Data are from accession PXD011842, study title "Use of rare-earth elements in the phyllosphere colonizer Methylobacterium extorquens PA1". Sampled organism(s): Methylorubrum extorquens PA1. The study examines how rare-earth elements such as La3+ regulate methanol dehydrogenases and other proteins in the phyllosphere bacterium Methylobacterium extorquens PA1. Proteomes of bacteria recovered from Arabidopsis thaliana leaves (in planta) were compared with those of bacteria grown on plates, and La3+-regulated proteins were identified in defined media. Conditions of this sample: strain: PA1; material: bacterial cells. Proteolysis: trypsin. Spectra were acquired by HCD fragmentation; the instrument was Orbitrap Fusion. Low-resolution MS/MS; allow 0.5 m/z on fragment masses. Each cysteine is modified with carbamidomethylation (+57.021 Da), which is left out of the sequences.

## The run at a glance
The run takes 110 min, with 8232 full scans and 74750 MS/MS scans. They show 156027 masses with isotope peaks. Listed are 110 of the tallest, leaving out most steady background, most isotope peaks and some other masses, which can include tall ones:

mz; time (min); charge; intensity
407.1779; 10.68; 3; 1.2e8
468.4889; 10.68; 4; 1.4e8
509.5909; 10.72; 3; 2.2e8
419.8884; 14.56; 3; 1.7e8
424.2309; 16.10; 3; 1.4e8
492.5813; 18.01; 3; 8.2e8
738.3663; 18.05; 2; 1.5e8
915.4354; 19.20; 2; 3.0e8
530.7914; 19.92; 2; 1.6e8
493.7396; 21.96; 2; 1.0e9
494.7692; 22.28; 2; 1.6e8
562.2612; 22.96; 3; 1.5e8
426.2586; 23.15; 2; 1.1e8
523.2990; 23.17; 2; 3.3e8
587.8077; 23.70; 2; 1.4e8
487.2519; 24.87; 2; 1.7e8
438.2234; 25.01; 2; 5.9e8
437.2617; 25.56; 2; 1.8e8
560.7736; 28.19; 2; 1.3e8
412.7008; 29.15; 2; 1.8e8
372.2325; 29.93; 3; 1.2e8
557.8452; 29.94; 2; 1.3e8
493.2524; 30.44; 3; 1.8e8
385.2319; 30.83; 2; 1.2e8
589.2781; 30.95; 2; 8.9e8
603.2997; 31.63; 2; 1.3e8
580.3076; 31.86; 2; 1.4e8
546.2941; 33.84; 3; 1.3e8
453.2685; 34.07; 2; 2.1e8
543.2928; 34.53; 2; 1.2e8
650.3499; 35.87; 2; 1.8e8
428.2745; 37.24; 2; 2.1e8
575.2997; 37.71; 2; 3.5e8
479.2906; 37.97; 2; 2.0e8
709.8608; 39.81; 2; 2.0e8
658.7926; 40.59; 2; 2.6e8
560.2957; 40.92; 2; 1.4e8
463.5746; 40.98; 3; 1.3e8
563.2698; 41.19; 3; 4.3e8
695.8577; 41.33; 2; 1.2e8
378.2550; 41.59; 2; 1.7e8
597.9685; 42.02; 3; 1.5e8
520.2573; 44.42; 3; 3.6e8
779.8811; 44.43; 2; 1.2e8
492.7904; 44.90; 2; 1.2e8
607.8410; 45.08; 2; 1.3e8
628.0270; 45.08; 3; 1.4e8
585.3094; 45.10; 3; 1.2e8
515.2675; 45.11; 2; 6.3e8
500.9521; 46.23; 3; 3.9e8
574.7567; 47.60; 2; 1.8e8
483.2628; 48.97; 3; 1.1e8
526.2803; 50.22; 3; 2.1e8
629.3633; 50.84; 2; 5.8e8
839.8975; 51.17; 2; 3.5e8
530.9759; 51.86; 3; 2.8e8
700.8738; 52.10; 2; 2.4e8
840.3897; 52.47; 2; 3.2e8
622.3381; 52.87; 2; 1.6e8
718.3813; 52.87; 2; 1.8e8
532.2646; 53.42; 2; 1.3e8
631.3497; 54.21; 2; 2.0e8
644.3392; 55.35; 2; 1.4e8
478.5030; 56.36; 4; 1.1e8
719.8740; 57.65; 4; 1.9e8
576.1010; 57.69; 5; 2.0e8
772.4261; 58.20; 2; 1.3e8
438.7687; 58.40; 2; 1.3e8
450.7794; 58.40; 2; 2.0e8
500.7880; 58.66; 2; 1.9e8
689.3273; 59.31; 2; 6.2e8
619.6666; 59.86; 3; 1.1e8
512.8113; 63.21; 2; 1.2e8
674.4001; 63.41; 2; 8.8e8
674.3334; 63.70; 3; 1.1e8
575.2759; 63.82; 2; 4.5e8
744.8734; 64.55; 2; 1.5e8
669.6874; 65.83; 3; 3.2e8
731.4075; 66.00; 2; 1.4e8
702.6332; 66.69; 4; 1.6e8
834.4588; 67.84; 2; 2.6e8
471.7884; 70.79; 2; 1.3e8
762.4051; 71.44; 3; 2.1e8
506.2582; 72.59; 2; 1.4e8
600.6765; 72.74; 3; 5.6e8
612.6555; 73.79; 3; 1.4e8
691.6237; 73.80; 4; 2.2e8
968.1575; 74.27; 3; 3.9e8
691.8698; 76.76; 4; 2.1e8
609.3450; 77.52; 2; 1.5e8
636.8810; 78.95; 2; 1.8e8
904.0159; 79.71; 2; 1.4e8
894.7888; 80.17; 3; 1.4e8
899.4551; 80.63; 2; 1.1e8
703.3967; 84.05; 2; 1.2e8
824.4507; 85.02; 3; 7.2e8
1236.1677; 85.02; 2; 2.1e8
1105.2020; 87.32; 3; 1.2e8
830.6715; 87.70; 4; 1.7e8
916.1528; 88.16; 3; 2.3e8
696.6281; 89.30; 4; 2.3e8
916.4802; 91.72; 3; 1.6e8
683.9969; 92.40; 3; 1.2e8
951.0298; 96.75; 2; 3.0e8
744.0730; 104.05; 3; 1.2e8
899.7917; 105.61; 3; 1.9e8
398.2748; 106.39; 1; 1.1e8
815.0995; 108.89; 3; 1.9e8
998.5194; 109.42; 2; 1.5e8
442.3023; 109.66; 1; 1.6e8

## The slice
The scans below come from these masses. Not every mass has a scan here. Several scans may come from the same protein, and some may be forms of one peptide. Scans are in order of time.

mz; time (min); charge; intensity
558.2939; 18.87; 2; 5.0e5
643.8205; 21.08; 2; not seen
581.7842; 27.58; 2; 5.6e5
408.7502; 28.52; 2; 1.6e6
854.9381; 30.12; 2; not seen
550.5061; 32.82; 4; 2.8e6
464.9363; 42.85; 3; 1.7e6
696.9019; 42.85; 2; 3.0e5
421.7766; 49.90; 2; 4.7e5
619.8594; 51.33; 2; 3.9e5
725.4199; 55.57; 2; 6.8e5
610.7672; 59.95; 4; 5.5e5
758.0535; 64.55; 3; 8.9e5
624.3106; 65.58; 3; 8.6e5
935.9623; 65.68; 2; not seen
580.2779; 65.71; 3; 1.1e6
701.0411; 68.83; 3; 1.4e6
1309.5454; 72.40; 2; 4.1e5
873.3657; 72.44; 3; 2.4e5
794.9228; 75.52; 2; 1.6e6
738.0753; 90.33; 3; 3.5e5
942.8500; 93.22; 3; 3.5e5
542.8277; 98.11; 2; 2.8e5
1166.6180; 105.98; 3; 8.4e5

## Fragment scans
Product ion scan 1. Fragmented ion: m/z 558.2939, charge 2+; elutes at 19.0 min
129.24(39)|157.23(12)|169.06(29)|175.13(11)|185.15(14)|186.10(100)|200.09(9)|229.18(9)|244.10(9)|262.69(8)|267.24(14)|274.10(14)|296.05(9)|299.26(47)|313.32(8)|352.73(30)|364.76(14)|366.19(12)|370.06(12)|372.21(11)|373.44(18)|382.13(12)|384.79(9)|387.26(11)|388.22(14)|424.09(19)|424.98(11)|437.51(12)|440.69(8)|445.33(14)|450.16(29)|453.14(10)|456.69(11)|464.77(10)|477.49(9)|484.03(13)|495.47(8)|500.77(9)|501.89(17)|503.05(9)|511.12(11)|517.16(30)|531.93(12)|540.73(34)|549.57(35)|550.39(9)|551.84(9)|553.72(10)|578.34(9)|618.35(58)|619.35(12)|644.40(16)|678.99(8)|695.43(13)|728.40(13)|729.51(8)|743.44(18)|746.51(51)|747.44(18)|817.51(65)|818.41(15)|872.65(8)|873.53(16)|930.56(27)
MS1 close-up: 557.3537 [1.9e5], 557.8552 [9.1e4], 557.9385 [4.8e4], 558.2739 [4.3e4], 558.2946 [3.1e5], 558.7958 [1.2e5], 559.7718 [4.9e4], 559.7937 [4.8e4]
Interpretation: GQLAQTENVR, 0.99
From: Molybdate ABC transporter substrate-binding protein (modA, A0AAX3WEB8, Methylorubrum extorquens)
Fragment matches:
| m/z | ion |
|---|---|
| 169.06 | b2-NH3 |
| 175.13 | y1 |
| 186.10 | b2 |
| 274.10 | y2 |
| 299.26 | b3 |
| 388.22 | y3 |
| 549.57 | p-H2O(2+) |
| 618.35 | y5 |
| 619.35 | y5 M+1 |
| 728.40 | b7 |
| 746.51 | y6 |
| 747.44 | y6 M+1 |
| 817.51 | y7 |
| 818.41 | y7 M+1 |
| 930.56 | y8 |

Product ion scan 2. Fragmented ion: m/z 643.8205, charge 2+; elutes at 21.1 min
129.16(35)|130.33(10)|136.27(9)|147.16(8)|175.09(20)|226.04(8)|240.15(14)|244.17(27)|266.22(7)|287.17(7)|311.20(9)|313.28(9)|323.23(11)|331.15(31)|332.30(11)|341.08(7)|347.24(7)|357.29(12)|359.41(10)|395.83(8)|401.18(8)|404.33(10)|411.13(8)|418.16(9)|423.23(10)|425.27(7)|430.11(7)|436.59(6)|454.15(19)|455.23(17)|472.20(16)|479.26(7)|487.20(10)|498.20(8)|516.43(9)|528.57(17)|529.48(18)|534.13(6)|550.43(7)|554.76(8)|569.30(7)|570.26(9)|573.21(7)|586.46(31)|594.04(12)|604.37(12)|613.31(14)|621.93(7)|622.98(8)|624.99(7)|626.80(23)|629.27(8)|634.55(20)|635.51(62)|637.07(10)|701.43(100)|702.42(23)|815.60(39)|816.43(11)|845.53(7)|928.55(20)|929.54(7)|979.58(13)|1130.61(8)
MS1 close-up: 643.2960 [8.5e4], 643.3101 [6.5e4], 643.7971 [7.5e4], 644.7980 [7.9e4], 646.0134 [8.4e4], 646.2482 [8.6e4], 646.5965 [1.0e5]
Interpretation: DDKLNPGEAATR, 0.99
From: ABC transporter substrate-binding protein (KEC54_07240, A0A2N9AVN4, Methylorubrum extorquens)
Fragment matches:
| m/z | ion |
|---|---|
| 175.09 | y1 |
| 331.15 | a3 |
| 341.08 | b3-H2O |
| 347.24 | y3 |
| 359.41 | b3 |
| 401.18 | y4-NH3 |
| 418.16 | y4 |
| 454.15 | b4-H2O |
| 472.20 | b4 |
| 569.30 | b5-NH3 |
| 586.46 | b5 or y11(2+) |
| 604.37 | y6 |
| 701.43 | y7 |
| 702.42 | y7 M+1 |
| 815.60 | y8 |
| 816.43 | y8 M+1 |
| 928.55 | y9 |
| 929.54 | y9 M+1 |

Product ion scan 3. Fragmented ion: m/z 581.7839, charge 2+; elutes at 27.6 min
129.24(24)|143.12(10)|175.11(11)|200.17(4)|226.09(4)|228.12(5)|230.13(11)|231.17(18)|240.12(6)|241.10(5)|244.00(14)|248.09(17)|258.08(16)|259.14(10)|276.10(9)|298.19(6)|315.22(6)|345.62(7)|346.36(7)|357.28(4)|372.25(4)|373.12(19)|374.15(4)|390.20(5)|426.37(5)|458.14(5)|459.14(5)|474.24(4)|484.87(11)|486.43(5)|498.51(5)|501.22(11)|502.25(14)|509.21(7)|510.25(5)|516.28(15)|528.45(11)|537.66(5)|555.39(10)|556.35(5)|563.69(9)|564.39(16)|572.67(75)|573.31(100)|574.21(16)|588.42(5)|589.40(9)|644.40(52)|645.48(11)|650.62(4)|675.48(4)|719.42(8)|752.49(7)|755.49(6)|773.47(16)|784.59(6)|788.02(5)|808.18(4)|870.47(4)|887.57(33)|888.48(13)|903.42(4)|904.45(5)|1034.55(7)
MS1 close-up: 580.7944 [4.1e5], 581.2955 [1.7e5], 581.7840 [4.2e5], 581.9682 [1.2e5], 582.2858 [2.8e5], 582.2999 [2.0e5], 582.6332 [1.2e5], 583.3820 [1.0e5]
Interpretation: QFNEAGGLNGR, 0.99
From: ABC transporter substrate-binding protein (KEC54_07240, A0A2N9AVN4, Methylorubrum extorquens)
Fragment matches:
| m/z | ion |
|---|---|
| 175.11 | y1 |
| 248.09 | a2 |
| 258.08 | b2-H2O |
| 276.10 | b2 |
| 372.25 | b3-H2O |
| 373.12 | b3-NH3 |
| 374.15 | b3-NH3 M+1 |
| 390.20 | b3 |
| 459.14 | y4 |
| 501.22 | b4-H2O |
| 502.25 | b4-NH3 |
| 516.28 | y5 |
| 572.67 | p-H2O(2+) |
| 573.31 | y6 |
| 574.21 | y6 M+1 |
| 644.40 | y7 |
| 645.48 | y7 M+1 |
| 755.49 | y8-H2O |
| 773.47 | y8 |
| 870.47 | y9-NH3 |
| 887.57 | y9 |
| 888.48 | y9 M+1 |
| 903.42 | a9 |
| 1034.55 | y10 |

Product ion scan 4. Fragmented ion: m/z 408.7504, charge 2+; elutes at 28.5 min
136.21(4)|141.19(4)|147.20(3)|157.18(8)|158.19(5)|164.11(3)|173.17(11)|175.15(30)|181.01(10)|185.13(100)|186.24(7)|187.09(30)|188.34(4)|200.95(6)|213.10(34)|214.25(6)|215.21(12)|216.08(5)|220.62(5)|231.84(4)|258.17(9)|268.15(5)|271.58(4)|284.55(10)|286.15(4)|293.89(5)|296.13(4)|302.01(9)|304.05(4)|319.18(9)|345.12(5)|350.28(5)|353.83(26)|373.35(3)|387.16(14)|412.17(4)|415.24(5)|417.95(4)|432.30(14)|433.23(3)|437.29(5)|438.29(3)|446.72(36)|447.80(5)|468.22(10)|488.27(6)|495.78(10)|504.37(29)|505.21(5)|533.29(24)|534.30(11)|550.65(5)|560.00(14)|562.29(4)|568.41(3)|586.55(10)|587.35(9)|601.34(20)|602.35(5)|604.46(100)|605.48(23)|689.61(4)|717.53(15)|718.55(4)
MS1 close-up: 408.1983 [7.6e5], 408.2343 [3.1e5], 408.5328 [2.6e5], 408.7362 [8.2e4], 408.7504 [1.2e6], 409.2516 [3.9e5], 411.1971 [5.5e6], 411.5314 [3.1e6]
Interpretation: VLATLGSR, 0.95
From: Anthranilate phosphoribosyltransferase (trpD, A9W900, Methylorubrum extorquens)
Fragment matches:
| m/z | ion |
|---|---|
| 157.18 | y1-H2O |
| 175.15 | y1 |
| 185.13 | a2 |
| 213.10 | b2 |
| 319.18 | y3 |
| 415.24 | y4-NH3 |
| 432.30 | y4 |
| 433.23 | y4 M+1 |
| 533.29 | y5 |
| 534.30 | y5 M+1 |
| 604.46 | y6 |
| 605.48 | y6 M+1 |
| 717.53 | y7 |
| 718.55 | y7 M+1 |

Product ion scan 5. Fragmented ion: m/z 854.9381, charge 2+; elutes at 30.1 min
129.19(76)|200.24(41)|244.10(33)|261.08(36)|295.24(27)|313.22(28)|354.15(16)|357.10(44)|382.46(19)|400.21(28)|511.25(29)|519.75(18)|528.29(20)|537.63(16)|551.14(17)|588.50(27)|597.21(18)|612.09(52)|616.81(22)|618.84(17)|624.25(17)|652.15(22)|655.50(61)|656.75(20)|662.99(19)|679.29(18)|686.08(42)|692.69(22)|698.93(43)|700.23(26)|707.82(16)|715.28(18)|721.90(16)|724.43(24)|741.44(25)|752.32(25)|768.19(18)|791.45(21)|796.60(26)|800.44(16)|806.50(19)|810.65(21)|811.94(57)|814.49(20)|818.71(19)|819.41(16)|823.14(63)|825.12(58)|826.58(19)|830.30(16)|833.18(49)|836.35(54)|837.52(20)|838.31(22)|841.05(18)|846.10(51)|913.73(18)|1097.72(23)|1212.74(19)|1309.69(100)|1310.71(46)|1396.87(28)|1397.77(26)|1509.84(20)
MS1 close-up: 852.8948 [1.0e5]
Interpretation: AKLSPGCQAAITSYNK, 0.99
From: 3',5'-cyclic-nucleotide phosphodiesterase (BK022_18900, A0A1S1P2Y7, Methylorubrum extorquens)
Fragment matches:
| m/z | ion |
|---|---|
| 129.19 | y1-H2O |
| 200.24 | b2 |
| 244.10 | y2-NH3 |
| 261.08 | y2 |
| 295.24 | b3-H2O |
| 313.22 | b3 |
| 400.21 | b4 |
| 511.25 | y4 |
| 612.09 | y5 |
| 655.50 | y12(2+) |
| 698.93 | y13(2+) |
| 796.60 | y7 |
| 819.41 | y15(2+) |
| 846.10 | p-H2O(2+) |
| 1097.72 | b11 |
| 1212.74 | y11 |
| 1309.69 | y12 |
| 1310.71 | y12 M+1 |
| 1396.87 | y13 |
| 1397.77 | y13 M+1 |
| 1509.84 | y14 |

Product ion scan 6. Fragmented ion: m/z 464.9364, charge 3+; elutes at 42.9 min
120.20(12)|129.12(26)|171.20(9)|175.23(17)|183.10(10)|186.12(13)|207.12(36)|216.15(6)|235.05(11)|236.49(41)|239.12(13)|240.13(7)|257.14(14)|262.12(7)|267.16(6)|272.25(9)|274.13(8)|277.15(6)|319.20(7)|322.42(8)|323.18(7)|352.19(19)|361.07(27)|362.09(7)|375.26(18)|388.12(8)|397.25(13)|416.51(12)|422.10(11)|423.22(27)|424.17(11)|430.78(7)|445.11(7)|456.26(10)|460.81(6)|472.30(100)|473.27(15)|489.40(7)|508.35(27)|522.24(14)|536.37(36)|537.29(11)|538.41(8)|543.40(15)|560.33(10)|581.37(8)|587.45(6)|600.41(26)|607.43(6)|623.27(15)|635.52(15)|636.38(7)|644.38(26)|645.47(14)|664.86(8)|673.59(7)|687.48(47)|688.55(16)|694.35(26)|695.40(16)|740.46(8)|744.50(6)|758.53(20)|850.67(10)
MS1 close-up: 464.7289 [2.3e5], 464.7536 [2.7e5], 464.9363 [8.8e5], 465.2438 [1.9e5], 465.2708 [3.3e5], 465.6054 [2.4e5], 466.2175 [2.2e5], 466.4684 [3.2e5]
Interpretation: THLAIVASGAPLSR, 0.99
From: Anthranilate phosphoribosyltransferase (trpD, A9W900, Methylorubrum extorquens)
Fragment matches:
| m/z | ion |
|---|---|
| 120.20 | b2(2+) |
| 175.23 | y1 |
| 239.12 | b2 |
| 262.12 | y2 |
| 272.25 | y5(2+) |
| 352.19 | b3 |
| 375.26 | y3 |
| 397.25 | b8(2+) |
| 423.22 | b4 |
| 424.17 | b4 M+1 |
| 472.30 | y4 |
| 473.27 | y4 M+1 |
| 508.35 | a5 |
| 536.37 | b5 |
| 537.29 | b5 M+1 |
| 543.40 | y5 |
| 600.41 | y6 |
| 607.43 | a6 |
| 635.52 | b6 |
| 636.38 | b6 M+1 |
| 687.48 | y7 |
| 688.55 | y7 M+1 |
| 740.46 | y8-H2O |
| 758.53 | y8 |
| 850.67 | b9 |

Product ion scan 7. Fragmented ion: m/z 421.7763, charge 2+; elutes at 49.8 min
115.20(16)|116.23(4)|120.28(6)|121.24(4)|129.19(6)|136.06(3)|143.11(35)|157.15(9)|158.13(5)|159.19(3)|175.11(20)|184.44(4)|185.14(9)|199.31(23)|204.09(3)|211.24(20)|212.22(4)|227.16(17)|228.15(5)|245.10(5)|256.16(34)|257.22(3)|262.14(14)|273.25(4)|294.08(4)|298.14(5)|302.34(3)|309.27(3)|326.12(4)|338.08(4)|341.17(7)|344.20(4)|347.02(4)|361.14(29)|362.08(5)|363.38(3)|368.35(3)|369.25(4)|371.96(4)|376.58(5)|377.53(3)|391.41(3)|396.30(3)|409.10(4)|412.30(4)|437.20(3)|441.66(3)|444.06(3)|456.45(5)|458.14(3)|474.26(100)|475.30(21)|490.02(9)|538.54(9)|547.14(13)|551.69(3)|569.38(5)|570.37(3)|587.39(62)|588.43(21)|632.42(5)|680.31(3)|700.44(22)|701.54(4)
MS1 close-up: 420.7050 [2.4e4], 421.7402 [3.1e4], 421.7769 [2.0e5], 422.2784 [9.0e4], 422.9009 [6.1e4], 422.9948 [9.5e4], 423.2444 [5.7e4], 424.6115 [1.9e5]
Interpretation: AALLLVSR, 0.99
From: Molybdate ABC transporter substrate-binding protein (modA, A0AAX3WEB8, Methylorubrum extorquens)
Fragment matches:
| m/z | ion |
|---|---|
| 115.20 | a2 |
| 143.11 | b2 |
| 157.15 | y1-H2O |
| 175.11 | y1 |
| 245.10 | y2-NH3 |
| 256.16 | b3 |
| 262.14 | y2 |
| 344.20 | y3-NH3 |
| 361.14 | y3 |
| 362.08 | y3 M+1 |
| 369.25 | b4 |
| 474.26 | y4 |
| 475.30 | y4 M+1 |
| 569.38 | y5-H2O |
| 587.39 | y5 |
| 588.43 | y5 M+1 |
| 700.44 | y6 |
| 701.54 | y6 M+1 |

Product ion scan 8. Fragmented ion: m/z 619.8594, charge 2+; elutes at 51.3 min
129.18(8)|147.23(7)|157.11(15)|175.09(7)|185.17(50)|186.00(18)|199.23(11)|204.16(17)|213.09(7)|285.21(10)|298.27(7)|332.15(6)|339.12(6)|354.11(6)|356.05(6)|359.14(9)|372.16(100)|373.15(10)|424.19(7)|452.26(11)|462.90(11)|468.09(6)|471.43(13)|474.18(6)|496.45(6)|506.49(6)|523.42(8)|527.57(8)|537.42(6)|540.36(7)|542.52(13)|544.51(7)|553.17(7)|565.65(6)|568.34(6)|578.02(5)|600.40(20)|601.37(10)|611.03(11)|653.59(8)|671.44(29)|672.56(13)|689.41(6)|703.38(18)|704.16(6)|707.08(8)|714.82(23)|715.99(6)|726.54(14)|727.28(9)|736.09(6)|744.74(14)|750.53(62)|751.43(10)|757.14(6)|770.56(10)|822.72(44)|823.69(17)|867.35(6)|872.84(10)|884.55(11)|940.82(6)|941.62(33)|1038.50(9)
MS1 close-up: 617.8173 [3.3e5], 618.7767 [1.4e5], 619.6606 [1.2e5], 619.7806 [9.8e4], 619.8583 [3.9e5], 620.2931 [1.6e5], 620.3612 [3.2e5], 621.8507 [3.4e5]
Interpretation: LALGNVEAVPAGK, 0.99
From: Molybdate ABC transporter substrate-binding protein (modA, A0AAX3WEB8, Methylorubrum extorquens)
Fragment matches:
| m/z | ion |
|---|---|
| 129.18 | y1-H2O |
| 147.23 | y1 |
| 157.11 | a2 |
| 185.17 | b2 |
| 204.16 | y2 |
| 298.27 | b3 |
| 372.16 | y4 |
| 373.15 | y4 M+1 |
| 452.26 | b5-NH3 |
| 471.43 | y5 or y10(2+) |
| 540.36 | a6 |
| 542.52 | y6 |
| 568.34 | b6 |
| 611.03 | p-H2O(2+) |
| 671.44 | y7 |
| 672.56 | y7 M+1 |
| 750.53 | b8-H2O |
| 770.56 | y8 |
| 884.55 | y9 |
| 941.62 | y10 |

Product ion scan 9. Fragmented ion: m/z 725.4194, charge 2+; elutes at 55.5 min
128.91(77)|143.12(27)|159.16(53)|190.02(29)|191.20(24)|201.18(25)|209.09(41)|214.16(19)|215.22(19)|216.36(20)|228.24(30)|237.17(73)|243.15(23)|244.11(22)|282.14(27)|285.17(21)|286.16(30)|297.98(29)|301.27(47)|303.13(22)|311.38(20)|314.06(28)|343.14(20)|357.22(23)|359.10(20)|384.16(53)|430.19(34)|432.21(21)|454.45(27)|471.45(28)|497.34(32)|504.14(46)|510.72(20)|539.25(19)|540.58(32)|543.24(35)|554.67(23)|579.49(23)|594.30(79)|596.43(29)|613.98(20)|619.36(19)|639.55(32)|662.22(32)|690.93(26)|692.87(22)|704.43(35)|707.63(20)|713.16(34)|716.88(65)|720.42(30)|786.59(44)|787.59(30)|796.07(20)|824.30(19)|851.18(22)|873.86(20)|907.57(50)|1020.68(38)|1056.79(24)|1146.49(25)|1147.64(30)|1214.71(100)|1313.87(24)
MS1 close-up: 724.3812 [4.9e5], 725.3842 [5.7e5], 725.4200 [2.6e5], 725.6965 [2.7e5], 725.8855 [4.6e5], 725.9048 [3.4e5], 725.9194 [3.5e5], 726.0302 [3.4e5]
Interpretation: ARRLPPSELPSAR, 0.60
From: Tyrosine recombinase XerC (xerC, B7KQ36, Methylorubrum extorquens), if the peptide is right
Fragment matches:
| m/z | ion |
|---|---|
| 228.24 | b2 |
| 384.16 | b3 |
| 430.19 | y4 |
| 454.45 | b8(2+) |
| 497.34 | b4 |
| 543.24 | y5 |
| 594.30 | b5 |
| 907.57 | b8 |
| 1020.68 | b9 |

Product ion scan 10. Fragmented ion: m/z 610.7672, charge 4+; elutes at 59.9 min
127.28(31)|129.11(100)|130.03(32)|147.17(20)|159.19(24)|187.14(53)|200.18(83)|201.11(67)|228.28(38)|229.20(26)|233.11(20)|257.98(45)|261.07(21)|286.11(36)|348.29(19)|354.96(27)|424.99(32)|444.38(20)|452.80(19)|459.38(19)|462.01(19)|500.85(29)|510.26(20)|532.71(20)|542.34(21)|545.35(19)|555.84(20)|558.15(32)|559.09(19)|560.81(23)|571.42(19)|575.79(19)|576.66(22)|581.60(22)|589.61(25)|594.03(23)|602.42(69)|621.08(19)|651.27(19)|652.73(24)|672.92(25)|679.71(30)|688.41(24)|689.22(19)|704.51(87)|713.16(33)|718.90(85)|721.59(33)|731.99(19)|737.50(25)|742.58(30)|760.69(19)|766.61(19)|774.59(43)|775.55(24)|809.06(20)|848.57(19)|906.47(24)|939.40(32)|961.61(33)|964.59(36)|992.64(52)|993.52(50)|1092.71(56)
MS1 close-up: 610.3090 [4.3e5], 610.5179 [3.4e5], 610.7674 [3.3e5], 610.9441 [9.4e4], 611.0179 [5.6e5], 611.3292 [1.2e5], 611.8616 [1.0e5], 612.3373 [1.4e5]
Interpretation: unidentified

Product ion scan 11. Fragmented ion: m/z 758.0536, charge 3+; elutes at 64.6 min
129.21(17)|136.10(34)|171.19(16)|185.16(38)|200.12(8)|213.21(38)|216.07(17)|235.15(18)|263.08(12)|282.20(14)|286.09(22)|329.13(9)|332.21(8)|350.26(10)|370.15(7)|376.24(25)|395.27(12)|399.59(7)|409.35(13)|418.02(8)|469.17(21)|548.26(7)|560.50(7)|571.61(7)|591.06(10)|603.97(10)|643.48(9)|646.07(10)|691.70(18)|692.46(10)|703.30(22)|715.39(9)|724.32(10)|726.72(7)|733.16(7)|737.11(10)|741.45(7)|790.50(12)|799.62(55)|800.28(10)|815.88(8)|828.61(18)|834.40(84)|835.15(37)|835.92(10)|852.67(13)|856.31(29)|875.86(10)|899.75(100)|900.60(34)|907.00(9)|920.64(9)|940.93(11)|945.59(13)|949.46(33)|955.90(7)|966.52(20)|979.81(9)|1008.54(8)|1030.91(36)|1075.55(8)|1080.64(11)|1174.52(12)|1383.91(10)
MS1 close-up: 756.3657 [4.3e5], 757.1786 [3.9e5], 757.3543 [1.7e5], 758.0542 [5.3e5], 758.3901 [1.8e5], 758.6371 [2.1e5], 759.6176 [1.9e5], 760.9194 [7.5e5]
Interpretation: VLYVSISQSDTINEAKDFSR, 0.99
From: ABC transporter substrate-binding protein (KEC54_07240, A0A2N9AVN4, Methylorubrum extorquens)
Fragment matches:
| m/z | ion |
|---|---|
| 136.10 | imm(Y) |
| 185.16 | a2 |
| 213.21 | b2 |
| 376.24 | b3 |
| 409.35 | y3 |
| 591.06 | y10(2+) |
| 691.70 | y12(2+) |
| 790.50 | y14-H2O(2+) |
| 799.62 | y14(2+) |
| 856.31 | y15(2+) |
| 899.75 | y16(2+) |
| 949.46 | y17(2+) or y8-NH3 |
| 966.52 | y8 |
| 1030.91 | y18(2+) |
| 1075.55 | b10-NH3 |

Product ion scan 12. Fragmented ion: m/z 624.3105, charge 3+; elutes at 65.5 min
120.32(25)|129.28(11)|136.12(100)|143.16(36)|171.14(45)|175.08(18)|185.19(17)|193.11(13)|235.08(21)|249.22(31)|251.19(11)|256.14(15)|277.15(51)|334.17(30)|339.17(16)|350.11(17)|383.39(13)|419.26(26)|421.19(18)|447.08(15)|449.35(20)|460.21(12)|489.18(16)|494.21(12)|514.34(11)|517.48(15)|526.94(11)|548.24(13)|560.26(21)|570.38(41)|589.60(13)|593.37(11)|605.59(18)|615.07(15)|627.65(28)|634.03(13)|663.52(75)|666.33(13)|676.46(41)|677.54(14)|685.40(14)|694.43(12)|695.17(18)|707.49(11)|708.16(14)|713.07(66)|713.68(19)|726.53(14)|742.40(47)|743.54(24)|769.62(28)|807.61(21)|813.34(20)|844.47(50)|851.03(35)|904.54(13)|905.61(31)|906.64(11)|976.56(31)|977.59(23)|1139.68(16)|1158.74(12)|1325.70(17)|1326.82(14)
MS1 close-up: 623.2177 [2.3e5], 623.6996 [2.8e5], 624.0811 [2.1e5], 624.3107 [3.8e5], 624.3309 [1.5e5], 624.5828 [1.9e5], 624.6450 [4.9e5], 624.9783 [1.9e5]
Interpretation: VAYLVADYAYGHEMLR, 0.99
From: ABC transporter substrate-binding protein (KEC54_07240, A0A2N9AVN4, Methylorubrum extorquens)
Fragment matches:
| m/z | ion |
|---|---|
| 136.12 | imm(Y) |
| 143.16 | a2 |
| 171.14 | b2 |
| 175.08 | y1 |
| 334.17 | b3 |
| 419.26 | y3 |
| 489.18 | y8(2+) |
| 548.24 | y4 |
| 570.38 | y9(2+) |
| 663.52 | y11(2+) |
| 685.40 | y5 |
| 713.07 | y12(2+) |
| 742.40 | y6 |
| 743.54 | y6 M+1 |
| 769.62 | y13(2+) |
| 851.03 | y14(2+) |
| 905.61 | y7 |
| 906.64 | y7 M+1 |
| 976.56 | y8 |
| 977.59 | y8 M+1 |
| 1139.68 | y9 |
| 1325.70 | y11 |
| 1326.82 | y11 M+1 |

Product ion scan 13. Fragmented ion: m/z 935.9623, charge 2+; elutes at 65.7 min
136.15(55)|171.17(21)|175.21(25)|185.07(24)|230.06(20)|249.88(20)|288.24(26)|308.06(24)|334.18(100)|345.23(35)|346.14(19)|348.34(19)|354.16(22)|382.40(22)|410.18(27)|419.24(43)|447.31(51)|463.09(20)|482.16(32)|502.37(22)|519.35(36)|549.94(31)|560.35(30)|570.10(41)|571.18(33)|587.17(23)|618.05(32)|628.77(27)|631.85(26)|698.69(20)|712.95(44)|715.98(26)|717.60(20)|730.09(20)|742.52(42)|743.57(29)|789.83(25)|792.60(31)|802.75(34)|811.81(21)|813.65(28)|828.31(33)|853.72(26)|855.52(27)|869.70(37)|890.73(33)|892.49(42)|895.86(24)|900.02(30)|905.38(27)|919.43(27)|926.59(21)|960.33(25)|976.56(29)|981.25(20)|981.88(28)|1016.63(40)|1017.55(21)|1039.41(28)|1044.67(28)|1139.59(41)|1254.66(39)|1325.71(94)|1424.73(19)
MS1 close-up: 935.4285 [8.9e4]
The same neutral mass as scan 12, in a different charge state and at about the same time. The peaks in common include that scan's y1, y3, y6, y7, y8, y9, y11 and y12(2+).
Interpretation: VAYLVADYAYGHEMLR, 0.99
From: ABC transporter substrate-binding protein (KEC54_07240, A0A2N9AVN4, Methylorubrum extorquens)
Fragment matches:
| m/z | ion |
|---|---|
| 136.15 | imm(Y) |
| 171.17 | b2 |
| 175.21 | y1 |
| 288.24 | y2 |
| 334.18 | b3 |
| 419.24 | y3 |
| 447.31 | b4 |
| 712.95 | y12(2+) |
| 742.52 | y6 |
| 792.60 | b14(2+) |
| 905.38 | y7 |
| 976.56 | y8 |
| 1139.59 | y9 |
| 1254.66 | y10 |
| 1325.71 | y11 |
| 1424.73 | y12 |

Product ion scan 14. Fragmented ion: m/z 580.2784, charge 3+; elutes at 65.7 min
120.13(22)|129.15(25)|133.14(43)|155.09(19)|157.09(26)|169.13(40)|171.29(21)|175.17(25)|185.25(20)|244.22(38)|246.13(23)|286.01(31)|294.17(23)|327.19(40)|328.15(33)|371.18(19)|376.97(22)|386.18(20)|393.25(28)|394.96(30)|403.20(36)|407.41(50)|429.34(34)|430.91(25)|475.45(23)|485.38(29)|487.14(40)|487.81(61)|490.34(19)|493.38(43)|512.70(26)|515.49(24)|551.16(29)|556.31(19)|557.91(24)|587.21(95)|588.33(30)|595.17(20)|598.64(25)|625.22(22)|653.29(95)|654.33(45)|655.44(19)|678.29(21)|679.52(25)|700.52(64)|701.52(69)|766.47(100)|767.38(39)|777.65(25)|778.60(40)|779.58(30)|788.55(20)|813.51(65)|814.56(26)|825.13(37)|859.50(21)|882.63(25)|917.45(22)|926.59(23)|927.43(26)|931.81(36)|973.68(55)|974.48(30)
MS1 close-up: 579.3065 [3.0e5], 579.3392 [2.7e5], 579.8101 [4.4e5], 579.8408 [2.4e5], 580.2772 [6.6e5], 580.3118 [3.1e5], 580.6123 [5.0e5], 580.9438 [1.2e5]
Interpretation: SMRPDILCICNFGR, 0.99
From: ABC transporter substrate-binding protein (KEC54_07240, A0A2N9AVN4, Methylorubrum extorquens)
Fragment matches:
| m/z | ion |
|---|---|
| 120.13 | imm(F) |
| 175.17 | y1 |
| 294.17 | b5(2+) |
| 407.41 | b7(2+) |
| 487.14 | b8(2+) |
| 493.38 | y4 |
| 587.21 | b5 |
| 588.33 | b5 M+1 |
| 653.29 | y5 |
| 654.33 | y5 M+1 |
| 700.52 | b6 |
| 766.47 | y6 |
| 767.38 | y6 M+1 |
| 813.51 | b7 |
| 814.56 | b7 M+1 |
| 926.59 | y7 |
| 973.68 | b8 |

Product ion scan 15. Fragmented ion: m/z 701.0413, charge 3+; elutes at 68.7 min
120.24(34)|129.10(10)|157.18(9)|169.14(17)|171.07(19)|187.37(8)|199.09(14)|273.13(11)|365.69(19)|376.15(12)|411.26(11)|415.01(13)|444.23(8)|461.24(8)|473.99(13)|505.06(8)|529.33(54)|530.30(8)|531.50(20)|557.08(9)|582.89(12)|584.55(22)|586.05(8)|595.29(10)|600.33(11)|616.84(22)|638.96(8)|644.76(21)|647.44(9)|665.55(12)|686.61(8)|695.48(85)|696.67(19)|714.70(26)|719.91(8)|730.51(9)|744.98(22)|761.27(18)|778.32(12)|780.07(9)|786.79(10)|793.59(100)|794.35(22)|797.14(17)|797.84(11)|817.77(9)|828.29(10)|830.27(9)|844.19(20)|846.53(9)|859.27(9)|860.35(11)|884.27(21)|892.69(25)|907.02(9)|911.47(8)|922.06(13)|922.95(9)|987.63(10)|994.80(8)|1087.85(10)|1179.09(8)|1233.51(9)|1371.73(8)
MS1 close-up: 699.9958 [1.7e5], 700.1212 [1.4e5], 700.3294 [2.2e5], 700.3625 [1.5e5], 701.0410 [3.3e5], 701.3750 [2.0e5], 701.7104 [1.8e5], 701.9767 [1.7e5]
Interpretation: IGFPTPVTGPFGAEAKDQIR, 0.99
From: ABC transporter substrate-binding protein (KEC54_07240, A0A2N9AVN4, Methylorubrum extorquens)
Fragment matches:
| m/z | ion |
|---|---|
| 120.24 | imm(F) |
| 171.07 | b2 |
| 365.69 | y6(2+) |
| 415.01 | b4 |
| 529.33 | y15(3+) |
| 531.50 | y4 |
| 586.05 | b12(2+) |
| 595.29 | b6-H2O or y17(3+) |
| 644.76 | y12(2+) |
| 686.61 | b14(2+) or y13-H2O(2+) |
| 695.48 | y13(2+) |
| 730.51 | y6 |
| 744.98 | y14(2+) |
| 793.59 | y15(2+) |
| 844.19 | y16(2+) |
| 859.27 | y7 |
| 892.69 | y17(2+) |
| 987.63 | y9 |
| 994.80 | y19(2+) |
| 1371.73 | b14 |

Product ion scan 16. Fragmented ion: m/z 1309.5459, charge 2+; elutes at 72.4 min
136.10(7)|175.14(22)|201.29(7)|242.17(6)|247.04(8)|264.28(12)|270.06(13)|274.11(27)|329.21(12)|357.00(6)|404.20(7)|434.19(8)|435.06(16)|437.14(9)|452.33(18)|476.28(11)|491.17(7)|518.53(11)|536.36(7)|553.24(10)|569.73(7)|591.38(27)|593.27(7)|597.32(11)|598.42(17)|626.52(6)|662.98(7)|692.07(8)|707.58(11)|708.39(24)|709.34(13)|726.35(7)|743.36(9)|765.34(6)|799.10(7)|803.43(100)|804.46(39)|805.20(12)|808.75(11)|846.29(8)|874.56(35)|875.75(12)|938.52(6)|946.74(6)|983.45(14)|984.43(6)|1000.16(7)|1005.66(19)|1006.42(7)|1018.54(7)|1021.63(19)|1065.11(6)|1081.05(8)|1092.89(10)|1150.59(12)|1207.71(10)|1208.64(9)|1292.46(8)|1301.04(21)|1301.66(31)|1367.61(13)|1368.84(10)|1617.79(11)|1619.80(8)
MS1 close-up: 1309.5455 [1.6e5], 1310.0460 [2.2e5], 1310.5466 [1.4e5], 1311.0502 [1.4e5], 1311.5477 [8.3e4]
Interpretation: QYCTGDYLSYCGEFAPDSTEVR, 0.99
From: 3',5'-cyclic-nucleotide phosphodiesterase (BK022_18900, A0A1S1P2Y7, Methylorubrum extorquens)
Fragment matches:
| m/z | ion |
|---|---|
| 136.10 | imm(Y) |
| 175.14 | y1 |
| 264.28 | a2 |
| 274.11 | b2-H2O or y2 |
| 434.19 | b3-H2O |
| 435.06 | b3-NH3 |
| 452.33 | b3 |
| 536.36 | b4-NH3 |
| 553.24 | b4 |
| 591.38 | y5 |
| 593.27 | b5-NH3 |
| 708.39 | b6-NH3 |
| 709.34 | b6-NH3 M+1 |
| 803.43 | y7 |
| 804.46 | y7 M+1 |
| 874.56 | y8 |
| 875.75 | y8 M+1 |
| 938.52 | y16-H2O(2+) |
| 983.45 | b8-H2O |
| 1021.63 | y9 |
| 1150.59 | y10 |
| 1207.71 | y11 |
| 1208.64 | y11 M+1 |
| 1367.61 | y12 |
| 1617.79 | y14 |

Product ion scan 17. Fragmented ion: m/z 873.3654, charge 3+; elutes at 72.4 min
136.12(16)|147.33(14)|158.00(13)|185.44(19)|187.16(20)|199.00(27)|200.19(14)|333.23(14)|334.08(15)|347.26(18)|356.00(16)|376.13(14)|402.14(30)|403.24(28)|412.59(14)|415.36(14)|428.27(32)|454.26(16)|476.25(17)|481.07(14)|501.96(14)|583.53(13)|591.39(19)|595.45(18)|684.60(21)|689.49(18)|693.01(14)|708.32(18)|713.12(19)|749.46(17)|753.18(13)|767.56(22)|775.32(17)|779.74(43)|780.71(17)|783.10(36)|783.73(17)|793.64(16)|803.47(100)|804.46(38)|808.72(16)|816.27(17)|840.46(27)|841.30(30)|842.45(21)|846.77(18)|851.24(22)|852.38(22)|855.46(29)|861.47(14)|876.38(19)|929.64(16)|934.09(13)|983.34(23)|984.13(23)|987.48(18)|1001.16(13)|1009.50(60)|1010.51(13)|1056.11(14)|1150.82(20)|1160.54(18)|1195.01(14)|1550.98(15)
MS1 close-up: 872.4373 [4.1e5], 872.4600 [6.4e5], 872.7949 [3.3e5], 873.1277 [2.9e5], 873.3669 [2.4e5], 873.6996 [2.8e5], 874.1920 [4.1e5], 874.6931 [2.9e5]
Same neutral mass as scan 16, in a different charge state and at about the same time. The peaks in common include scan 16's y5, y7 and y10.
Interpretation: QYCTGDYLSYCGEFAPDSTEVR, 0.90
From: 3',5'-cyclic-nucleotide phosphodiesterase (BK022_18900, A0A1S1P2Y7, Methylorubrum extorquens)
Fragment matches:
| m/z | ion |
|---|---|
| 136.12 | imm(Y) |
| 591.39 | y5 |
| 595.45 | y11-H2O(2+) |
| 684.60 | y12(2+) |
| 708.32 | b6-NH3 |
| 803.47 | y7 |
| 804.46 | y7 M+1 |
| 1150.82 | y10 |

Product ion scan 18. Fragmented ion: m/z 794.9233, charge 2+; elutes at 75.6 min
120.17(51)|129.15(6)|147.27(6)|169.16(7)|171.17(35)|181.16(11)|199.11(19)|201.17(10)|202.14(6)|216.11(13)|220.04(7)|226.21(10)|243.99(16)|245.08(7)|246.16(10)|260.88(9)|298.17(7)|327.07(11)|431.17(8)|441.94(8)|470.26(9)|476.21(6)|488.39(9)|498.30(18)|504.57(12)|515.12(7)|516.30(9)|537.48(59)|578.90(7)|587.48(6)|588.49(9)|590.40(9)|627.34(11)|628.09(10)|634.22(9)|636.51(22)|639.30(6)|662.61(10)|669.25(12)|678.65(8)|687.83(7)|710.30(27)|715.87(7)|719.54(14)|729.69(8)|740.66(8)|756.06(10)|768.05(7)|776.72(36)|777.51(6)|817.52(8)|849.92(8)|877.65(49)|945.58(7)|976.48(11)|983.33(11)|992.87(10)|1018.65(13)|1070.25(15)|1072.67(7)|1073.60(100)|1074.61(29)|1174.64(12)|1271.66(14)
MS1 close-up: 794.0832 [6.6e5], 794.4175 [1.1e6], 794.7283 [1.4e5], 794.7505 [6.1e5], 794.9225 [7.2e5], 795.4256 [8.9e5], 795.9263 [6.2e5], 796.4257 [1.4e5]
Compared with scan 15, the neutral mass is about 512.27 Da lighter. Shared peaks include that scan's b2. Shifted by that mass, divided by the ion's charge: scan 15's y15(2+) to 537.48 (y11(2+) here), y17(2+) to 636.51 (y13(2+) here).
Interpretation: IGFPTPVTGPFGAEAK, 0.99
From: ABC transporter substrate-binding protein (KEC54_07240, A0A2N9AVN4, Methylorubrum extorquens)
Fragment matches:
| m/z | ion |
|---|---|
| 120.17 | imm(F) |
| 129.15 | y1-H2O |
| 147.27 | y1 |
| 171.17 | b2 |
| 201.17 | y2-NH3 |
| 488.39 | a5 |
| 498.30 | b5-H2O |
| 516.30 | b5 |
| 537.48 | y11(2+) |
| 578.90 | y12-H2O(2+) |
| 636.51 | y13(2+) |
| 710.30 | y14(2+) |
| 719.54 | y7 |
| 776.72 | y8 |
| 877.65 | y9 |
| 976.48 | y10 |
| 1073.60 | y11 |
| 1074.61 | y11 M+1 |
| 1174.64 | y12 |
| 1271.66 | y13 |

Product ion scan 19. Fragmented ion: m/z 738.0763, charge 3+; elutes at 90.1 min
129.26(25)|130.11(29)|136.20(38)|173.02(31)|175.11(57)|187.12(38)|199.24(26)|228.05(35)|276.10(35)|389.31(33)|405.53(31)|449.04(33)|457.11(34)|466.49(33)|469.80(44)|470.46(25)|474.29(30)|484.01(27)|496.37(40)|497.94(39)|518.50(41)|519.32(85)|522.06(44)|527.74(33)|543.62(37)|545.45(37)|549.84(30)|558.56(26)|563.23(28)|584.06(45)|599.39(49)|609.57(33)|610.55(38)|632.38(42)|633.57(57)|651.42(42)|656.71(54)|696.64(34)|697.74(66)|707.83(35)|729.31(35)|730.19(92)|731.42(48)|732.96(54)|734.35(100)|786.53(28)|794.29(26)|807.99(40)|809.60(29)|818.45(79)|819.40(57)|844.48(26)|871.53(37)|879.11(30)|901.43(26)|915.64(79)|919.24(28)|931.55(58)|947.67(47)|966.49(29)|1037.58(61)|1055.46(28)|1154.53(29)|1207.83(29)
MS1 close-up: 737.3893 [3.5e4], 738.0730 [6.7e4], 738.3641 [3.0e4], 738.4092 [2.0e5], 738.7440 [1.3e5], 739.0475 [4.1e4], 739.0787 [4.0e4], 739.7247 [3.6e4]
Interpretation: AHFIVGALSSAVQLSVNEITR, 0.99
From: ABC transporter substrate-binding protein (KEC54_07240, A0A2N9AVN4, Methylorubrum extorquens)
Fragment matches:
| m/z | ion |
|---|---|
| 175.11 | y1 |
| 276.10 | y2 |
| 389.31 | y3 |
| 405.53 | b8(2+) |
| 449.04 | b9(2+) |
| 527.74 | b11(2+) |
| 632.38 | y5 |
| 731.42 | y6 |
| 794.29 | y15(2+) |
| 809.60 | b8 |
| 818.45 | y7 |
| 931.55 | y8 |

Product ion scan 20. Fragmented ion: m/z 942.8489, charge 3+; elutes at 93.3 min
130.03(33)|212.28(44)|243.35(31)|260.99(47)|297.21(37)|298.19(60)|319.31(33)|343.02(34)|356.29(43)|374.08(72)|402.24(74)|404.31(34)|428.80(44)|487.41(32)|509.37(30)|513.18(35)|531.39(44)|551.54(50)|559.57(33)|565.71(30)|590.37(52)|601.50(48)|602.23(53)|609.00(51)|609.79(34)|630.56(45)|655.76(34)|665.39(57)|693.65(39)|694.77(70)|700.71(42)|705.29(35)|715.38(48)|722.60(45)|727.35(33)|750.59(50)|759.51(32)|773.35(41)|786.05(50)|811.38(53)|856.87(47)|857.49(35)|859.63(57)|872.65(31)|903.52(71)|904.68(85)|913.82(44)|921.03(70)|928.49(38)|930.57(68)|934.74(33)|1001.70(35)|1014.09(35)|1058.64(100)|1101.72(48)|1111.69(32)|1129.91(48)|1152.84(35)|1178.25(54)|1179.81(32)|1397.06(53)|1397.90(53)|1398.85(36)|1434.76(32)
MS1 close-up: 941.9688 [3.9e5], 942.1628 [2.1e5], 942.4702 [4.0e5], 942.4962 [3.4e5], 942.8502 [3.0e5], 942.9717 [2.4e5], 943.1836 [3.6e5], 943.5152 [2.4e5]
Interpretation: NAYRDIAVLNAGAGLVVAGAAGSLAEGVAR, 0.99
From: Anthranilate phosphoribosyltransferase (trpD, A9W900, Methylorubrum extorquens)
Fragment matches:
| m/z | ion |
|---|---|
| 402.24 | y4 |
| 531.39 | y5 |
| 601.50 | b11(2+) |
| 602.23 | y6 |
| 665.39 | b13(2+) |
| 715.38 | y7 |
| 750.59 | b15(2+) |
| 859.63 | y9 |
| 903.52 | b8 |
| 913.82 | b19(2+) |
| 930.57 | y10 |
| 1001.70 | y11 |
| 1058.64 | y12 |

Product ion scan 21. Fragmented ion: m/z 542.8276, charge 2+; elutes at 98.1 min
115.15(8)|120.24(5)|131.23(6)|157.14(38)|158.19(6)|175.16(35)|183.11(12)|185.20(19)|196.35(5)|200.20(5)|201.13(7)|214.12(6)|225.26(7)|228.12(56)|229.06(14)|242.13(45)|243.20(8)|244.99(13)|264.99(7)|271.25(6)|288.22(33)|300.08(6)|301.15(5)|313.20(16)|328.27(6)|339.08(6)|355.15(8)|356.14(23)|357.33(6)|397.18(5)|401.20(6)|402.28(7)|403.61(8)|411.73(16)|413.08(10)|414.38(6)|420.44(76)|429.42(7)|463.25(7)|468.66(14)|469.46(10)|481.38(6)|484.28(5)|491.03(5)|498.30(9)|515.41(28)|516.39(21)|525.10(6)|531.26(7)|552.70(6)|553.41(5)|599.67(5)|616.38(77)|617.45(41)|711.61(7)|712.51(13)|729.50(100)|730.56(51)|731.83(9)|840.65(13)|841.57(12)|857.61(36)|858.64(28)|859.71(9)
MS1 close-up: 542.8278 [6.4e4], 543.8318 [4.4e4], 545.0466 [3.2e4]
Interpretation: unassigned

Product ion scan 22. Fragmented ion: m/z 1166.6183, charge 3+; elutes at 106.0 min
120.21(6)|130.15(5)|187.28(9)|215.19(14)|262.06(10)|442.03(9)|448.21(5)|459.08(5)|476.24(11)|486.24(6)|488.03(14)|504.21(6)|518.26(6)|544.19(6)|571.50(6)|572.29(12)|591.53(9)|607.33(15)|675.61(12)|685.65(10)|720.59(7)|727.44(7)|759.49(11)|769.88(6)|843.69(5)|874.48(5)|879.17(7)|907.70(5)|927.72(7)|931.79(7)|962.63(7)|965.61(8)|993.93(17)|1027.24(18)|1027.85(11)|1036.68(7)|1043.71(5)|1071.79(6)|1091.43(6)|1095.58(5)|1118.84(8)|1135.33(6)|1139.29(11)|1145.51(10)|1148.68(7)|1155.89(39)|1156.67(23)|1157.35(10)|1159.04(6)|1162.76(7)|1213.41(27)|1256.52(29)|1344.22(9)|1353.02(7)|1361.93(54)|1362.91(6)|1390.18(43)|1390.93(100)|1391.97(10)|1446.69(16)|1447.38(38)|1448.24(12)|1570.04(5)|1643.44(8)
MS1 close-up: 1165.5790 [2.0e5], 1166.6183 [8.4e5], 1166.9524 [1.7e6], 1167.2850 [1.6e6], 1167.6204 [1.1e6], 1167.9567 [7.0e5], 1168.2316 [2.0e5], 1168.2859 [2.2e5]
Interpretation: TIFNMLGPLSNPAGVTAQVFGVSRPAWAEPLTR, 0.90
From: Anthranilate phosphoribosyltransferase (trpD, A9W900, Methylorubrum extorquens)
Fragment matches:
| m/z | ion |
|---|---|
| 120.21 | imm(F) |
| 187.28 | a2 |
| 215.19 | b2 |
| 448.21 | a4 |
| 476.24 | b4 |
| 486.24 | y4 |
| 607.33 | b5 |
| 759.49 | b7-H2O |
| 874.48 | b8 |
| 993.93 | y18(2+) |
| 1071.79 | y20(2+) |
| 1095.58 | y31(3+) |
| 1155.89 | y22(2+) |
| 1256.52 | y24(2+) |
| 1390.18 | y27(2+) |
| 1446.69 | y28(2+) |

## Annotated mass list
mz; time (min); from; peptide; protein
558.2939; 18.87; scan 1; GQLAQTENVR; modA
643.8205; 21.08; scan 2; DDKLNPGEAATR; ABC transporter substrate-binding protein (A0A2N9AVN4)
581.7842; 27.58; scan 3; QFNEAGGLNGR; ABC transporter substrate-binding protein (A0A2N9AVN4)
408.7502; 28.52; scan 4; VLATLGSR; trpD
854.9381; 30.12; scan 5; AKLSPGCQAAITSYNK; 3',5'-cyclic-nucleotide phosphodiesterase (A0A1S1P2Y7)
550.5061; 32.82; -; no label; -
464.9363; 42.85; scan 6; THLAIVASGAPLSR; trpD
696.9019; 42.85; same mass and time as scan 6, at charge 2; THLAIVASGAPLSR; trpD
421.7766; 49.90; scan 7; AALLLVSR; modA
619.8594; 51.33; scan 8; LALGNVEAVPAGK; modA
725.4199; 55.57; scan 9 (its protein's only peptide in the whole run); ARRLPPSELPSAR (uncertain); xerC, if the peptide is right (rests on one peptide)
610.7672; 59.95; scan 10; no label; -
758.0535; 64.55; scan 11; VLYVSISQSDTINEAKDFSR; ABC transporter substrate-binding protein (A0A2N9AVN4)
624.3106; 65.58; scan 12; VAYLVADYAYGHEMLR; ABC transporter substrate-binding protein (A0A2N9AVN4)
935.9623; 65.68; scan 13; VAYLVADYAYGHEMLR; ABC transporter substrate-binding protein (A0A2N9AVN4)
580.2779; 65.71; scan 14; SMRPDILCICNFGR; ABC transporter substrate-binding protein (A0A2N9AVN4)
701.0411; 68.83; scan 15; IGFPTPVTGPFGAEAKDQIR; ABC transporter substrate-binding protein (A0A2N9AVN4)
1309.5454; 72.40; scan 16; QYCTGDYLSYCGEFAPDSTEVR; 3',5'-cyclic-nucleotide phosphodiesterase (A0A1S1P2Y7)
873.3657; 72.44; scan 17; QYCTGDYLSYCGEFAPDSTEVR; 3',5'-cyclic-nucleotide phosphodiesterase (A0A1S1P2Y7)
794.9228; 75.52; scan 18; IGFPTPVTGPFGAEAK; ABC transporter substrate-binding protein (A0A2N9AVN4)
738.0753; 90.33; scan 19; AHFIVGALSSAVQLSVNEITR; ABC transporter substrate-binding protein (A0A2N9AVN4)
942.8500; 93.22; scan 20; NAYRDIAVLNAGAGLVVAGAAGSLAEGVAR; trpD
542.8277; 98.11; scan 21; no label; -
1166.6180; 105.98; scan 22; TIFNMLGPLSNPAGVTAQVFGVSRPAWAEPLTR; trpD

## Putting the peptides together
- Scans 1, 7 and 8: 3 peptides of Molybdate ABC transporter substrate-binding protein (modA, A0AAX3WEB8, Methylorubrum extorquens). These scans cover residues 144-156 and 173-190 of its 269 residues.
- Scans 2, 3, 11, 12, 13, 14, 15, 18 and 19: 8 peptides of ABC transporter substrate-binding protein (KEC54_07240, A0A2N9AVN4, Methylorubrum extorquens). These scans cover residues 43-62, 70-80, 88-99, 109-129, 133-152, 179-194 and 229-242 of its 415 residues.
- Scans 4, 6, 20 and 22: 4 peptides of Anthranilate phosphoribosyltransferase (trpD, A9W900, Methylorubrum extorquens). These scans cover residues 6-19, 174-214 and 285-314 of its 337 residues.
- Scans 5, 16 and 17: 2 peptides of 3',5'-cyclic-nucleotide phosphodiesterase (BK022_18900, A0A1S1P2Y7, Methylorubrum extorquens). These scans cover residues 33-54 and 62-77 of its 85 residues.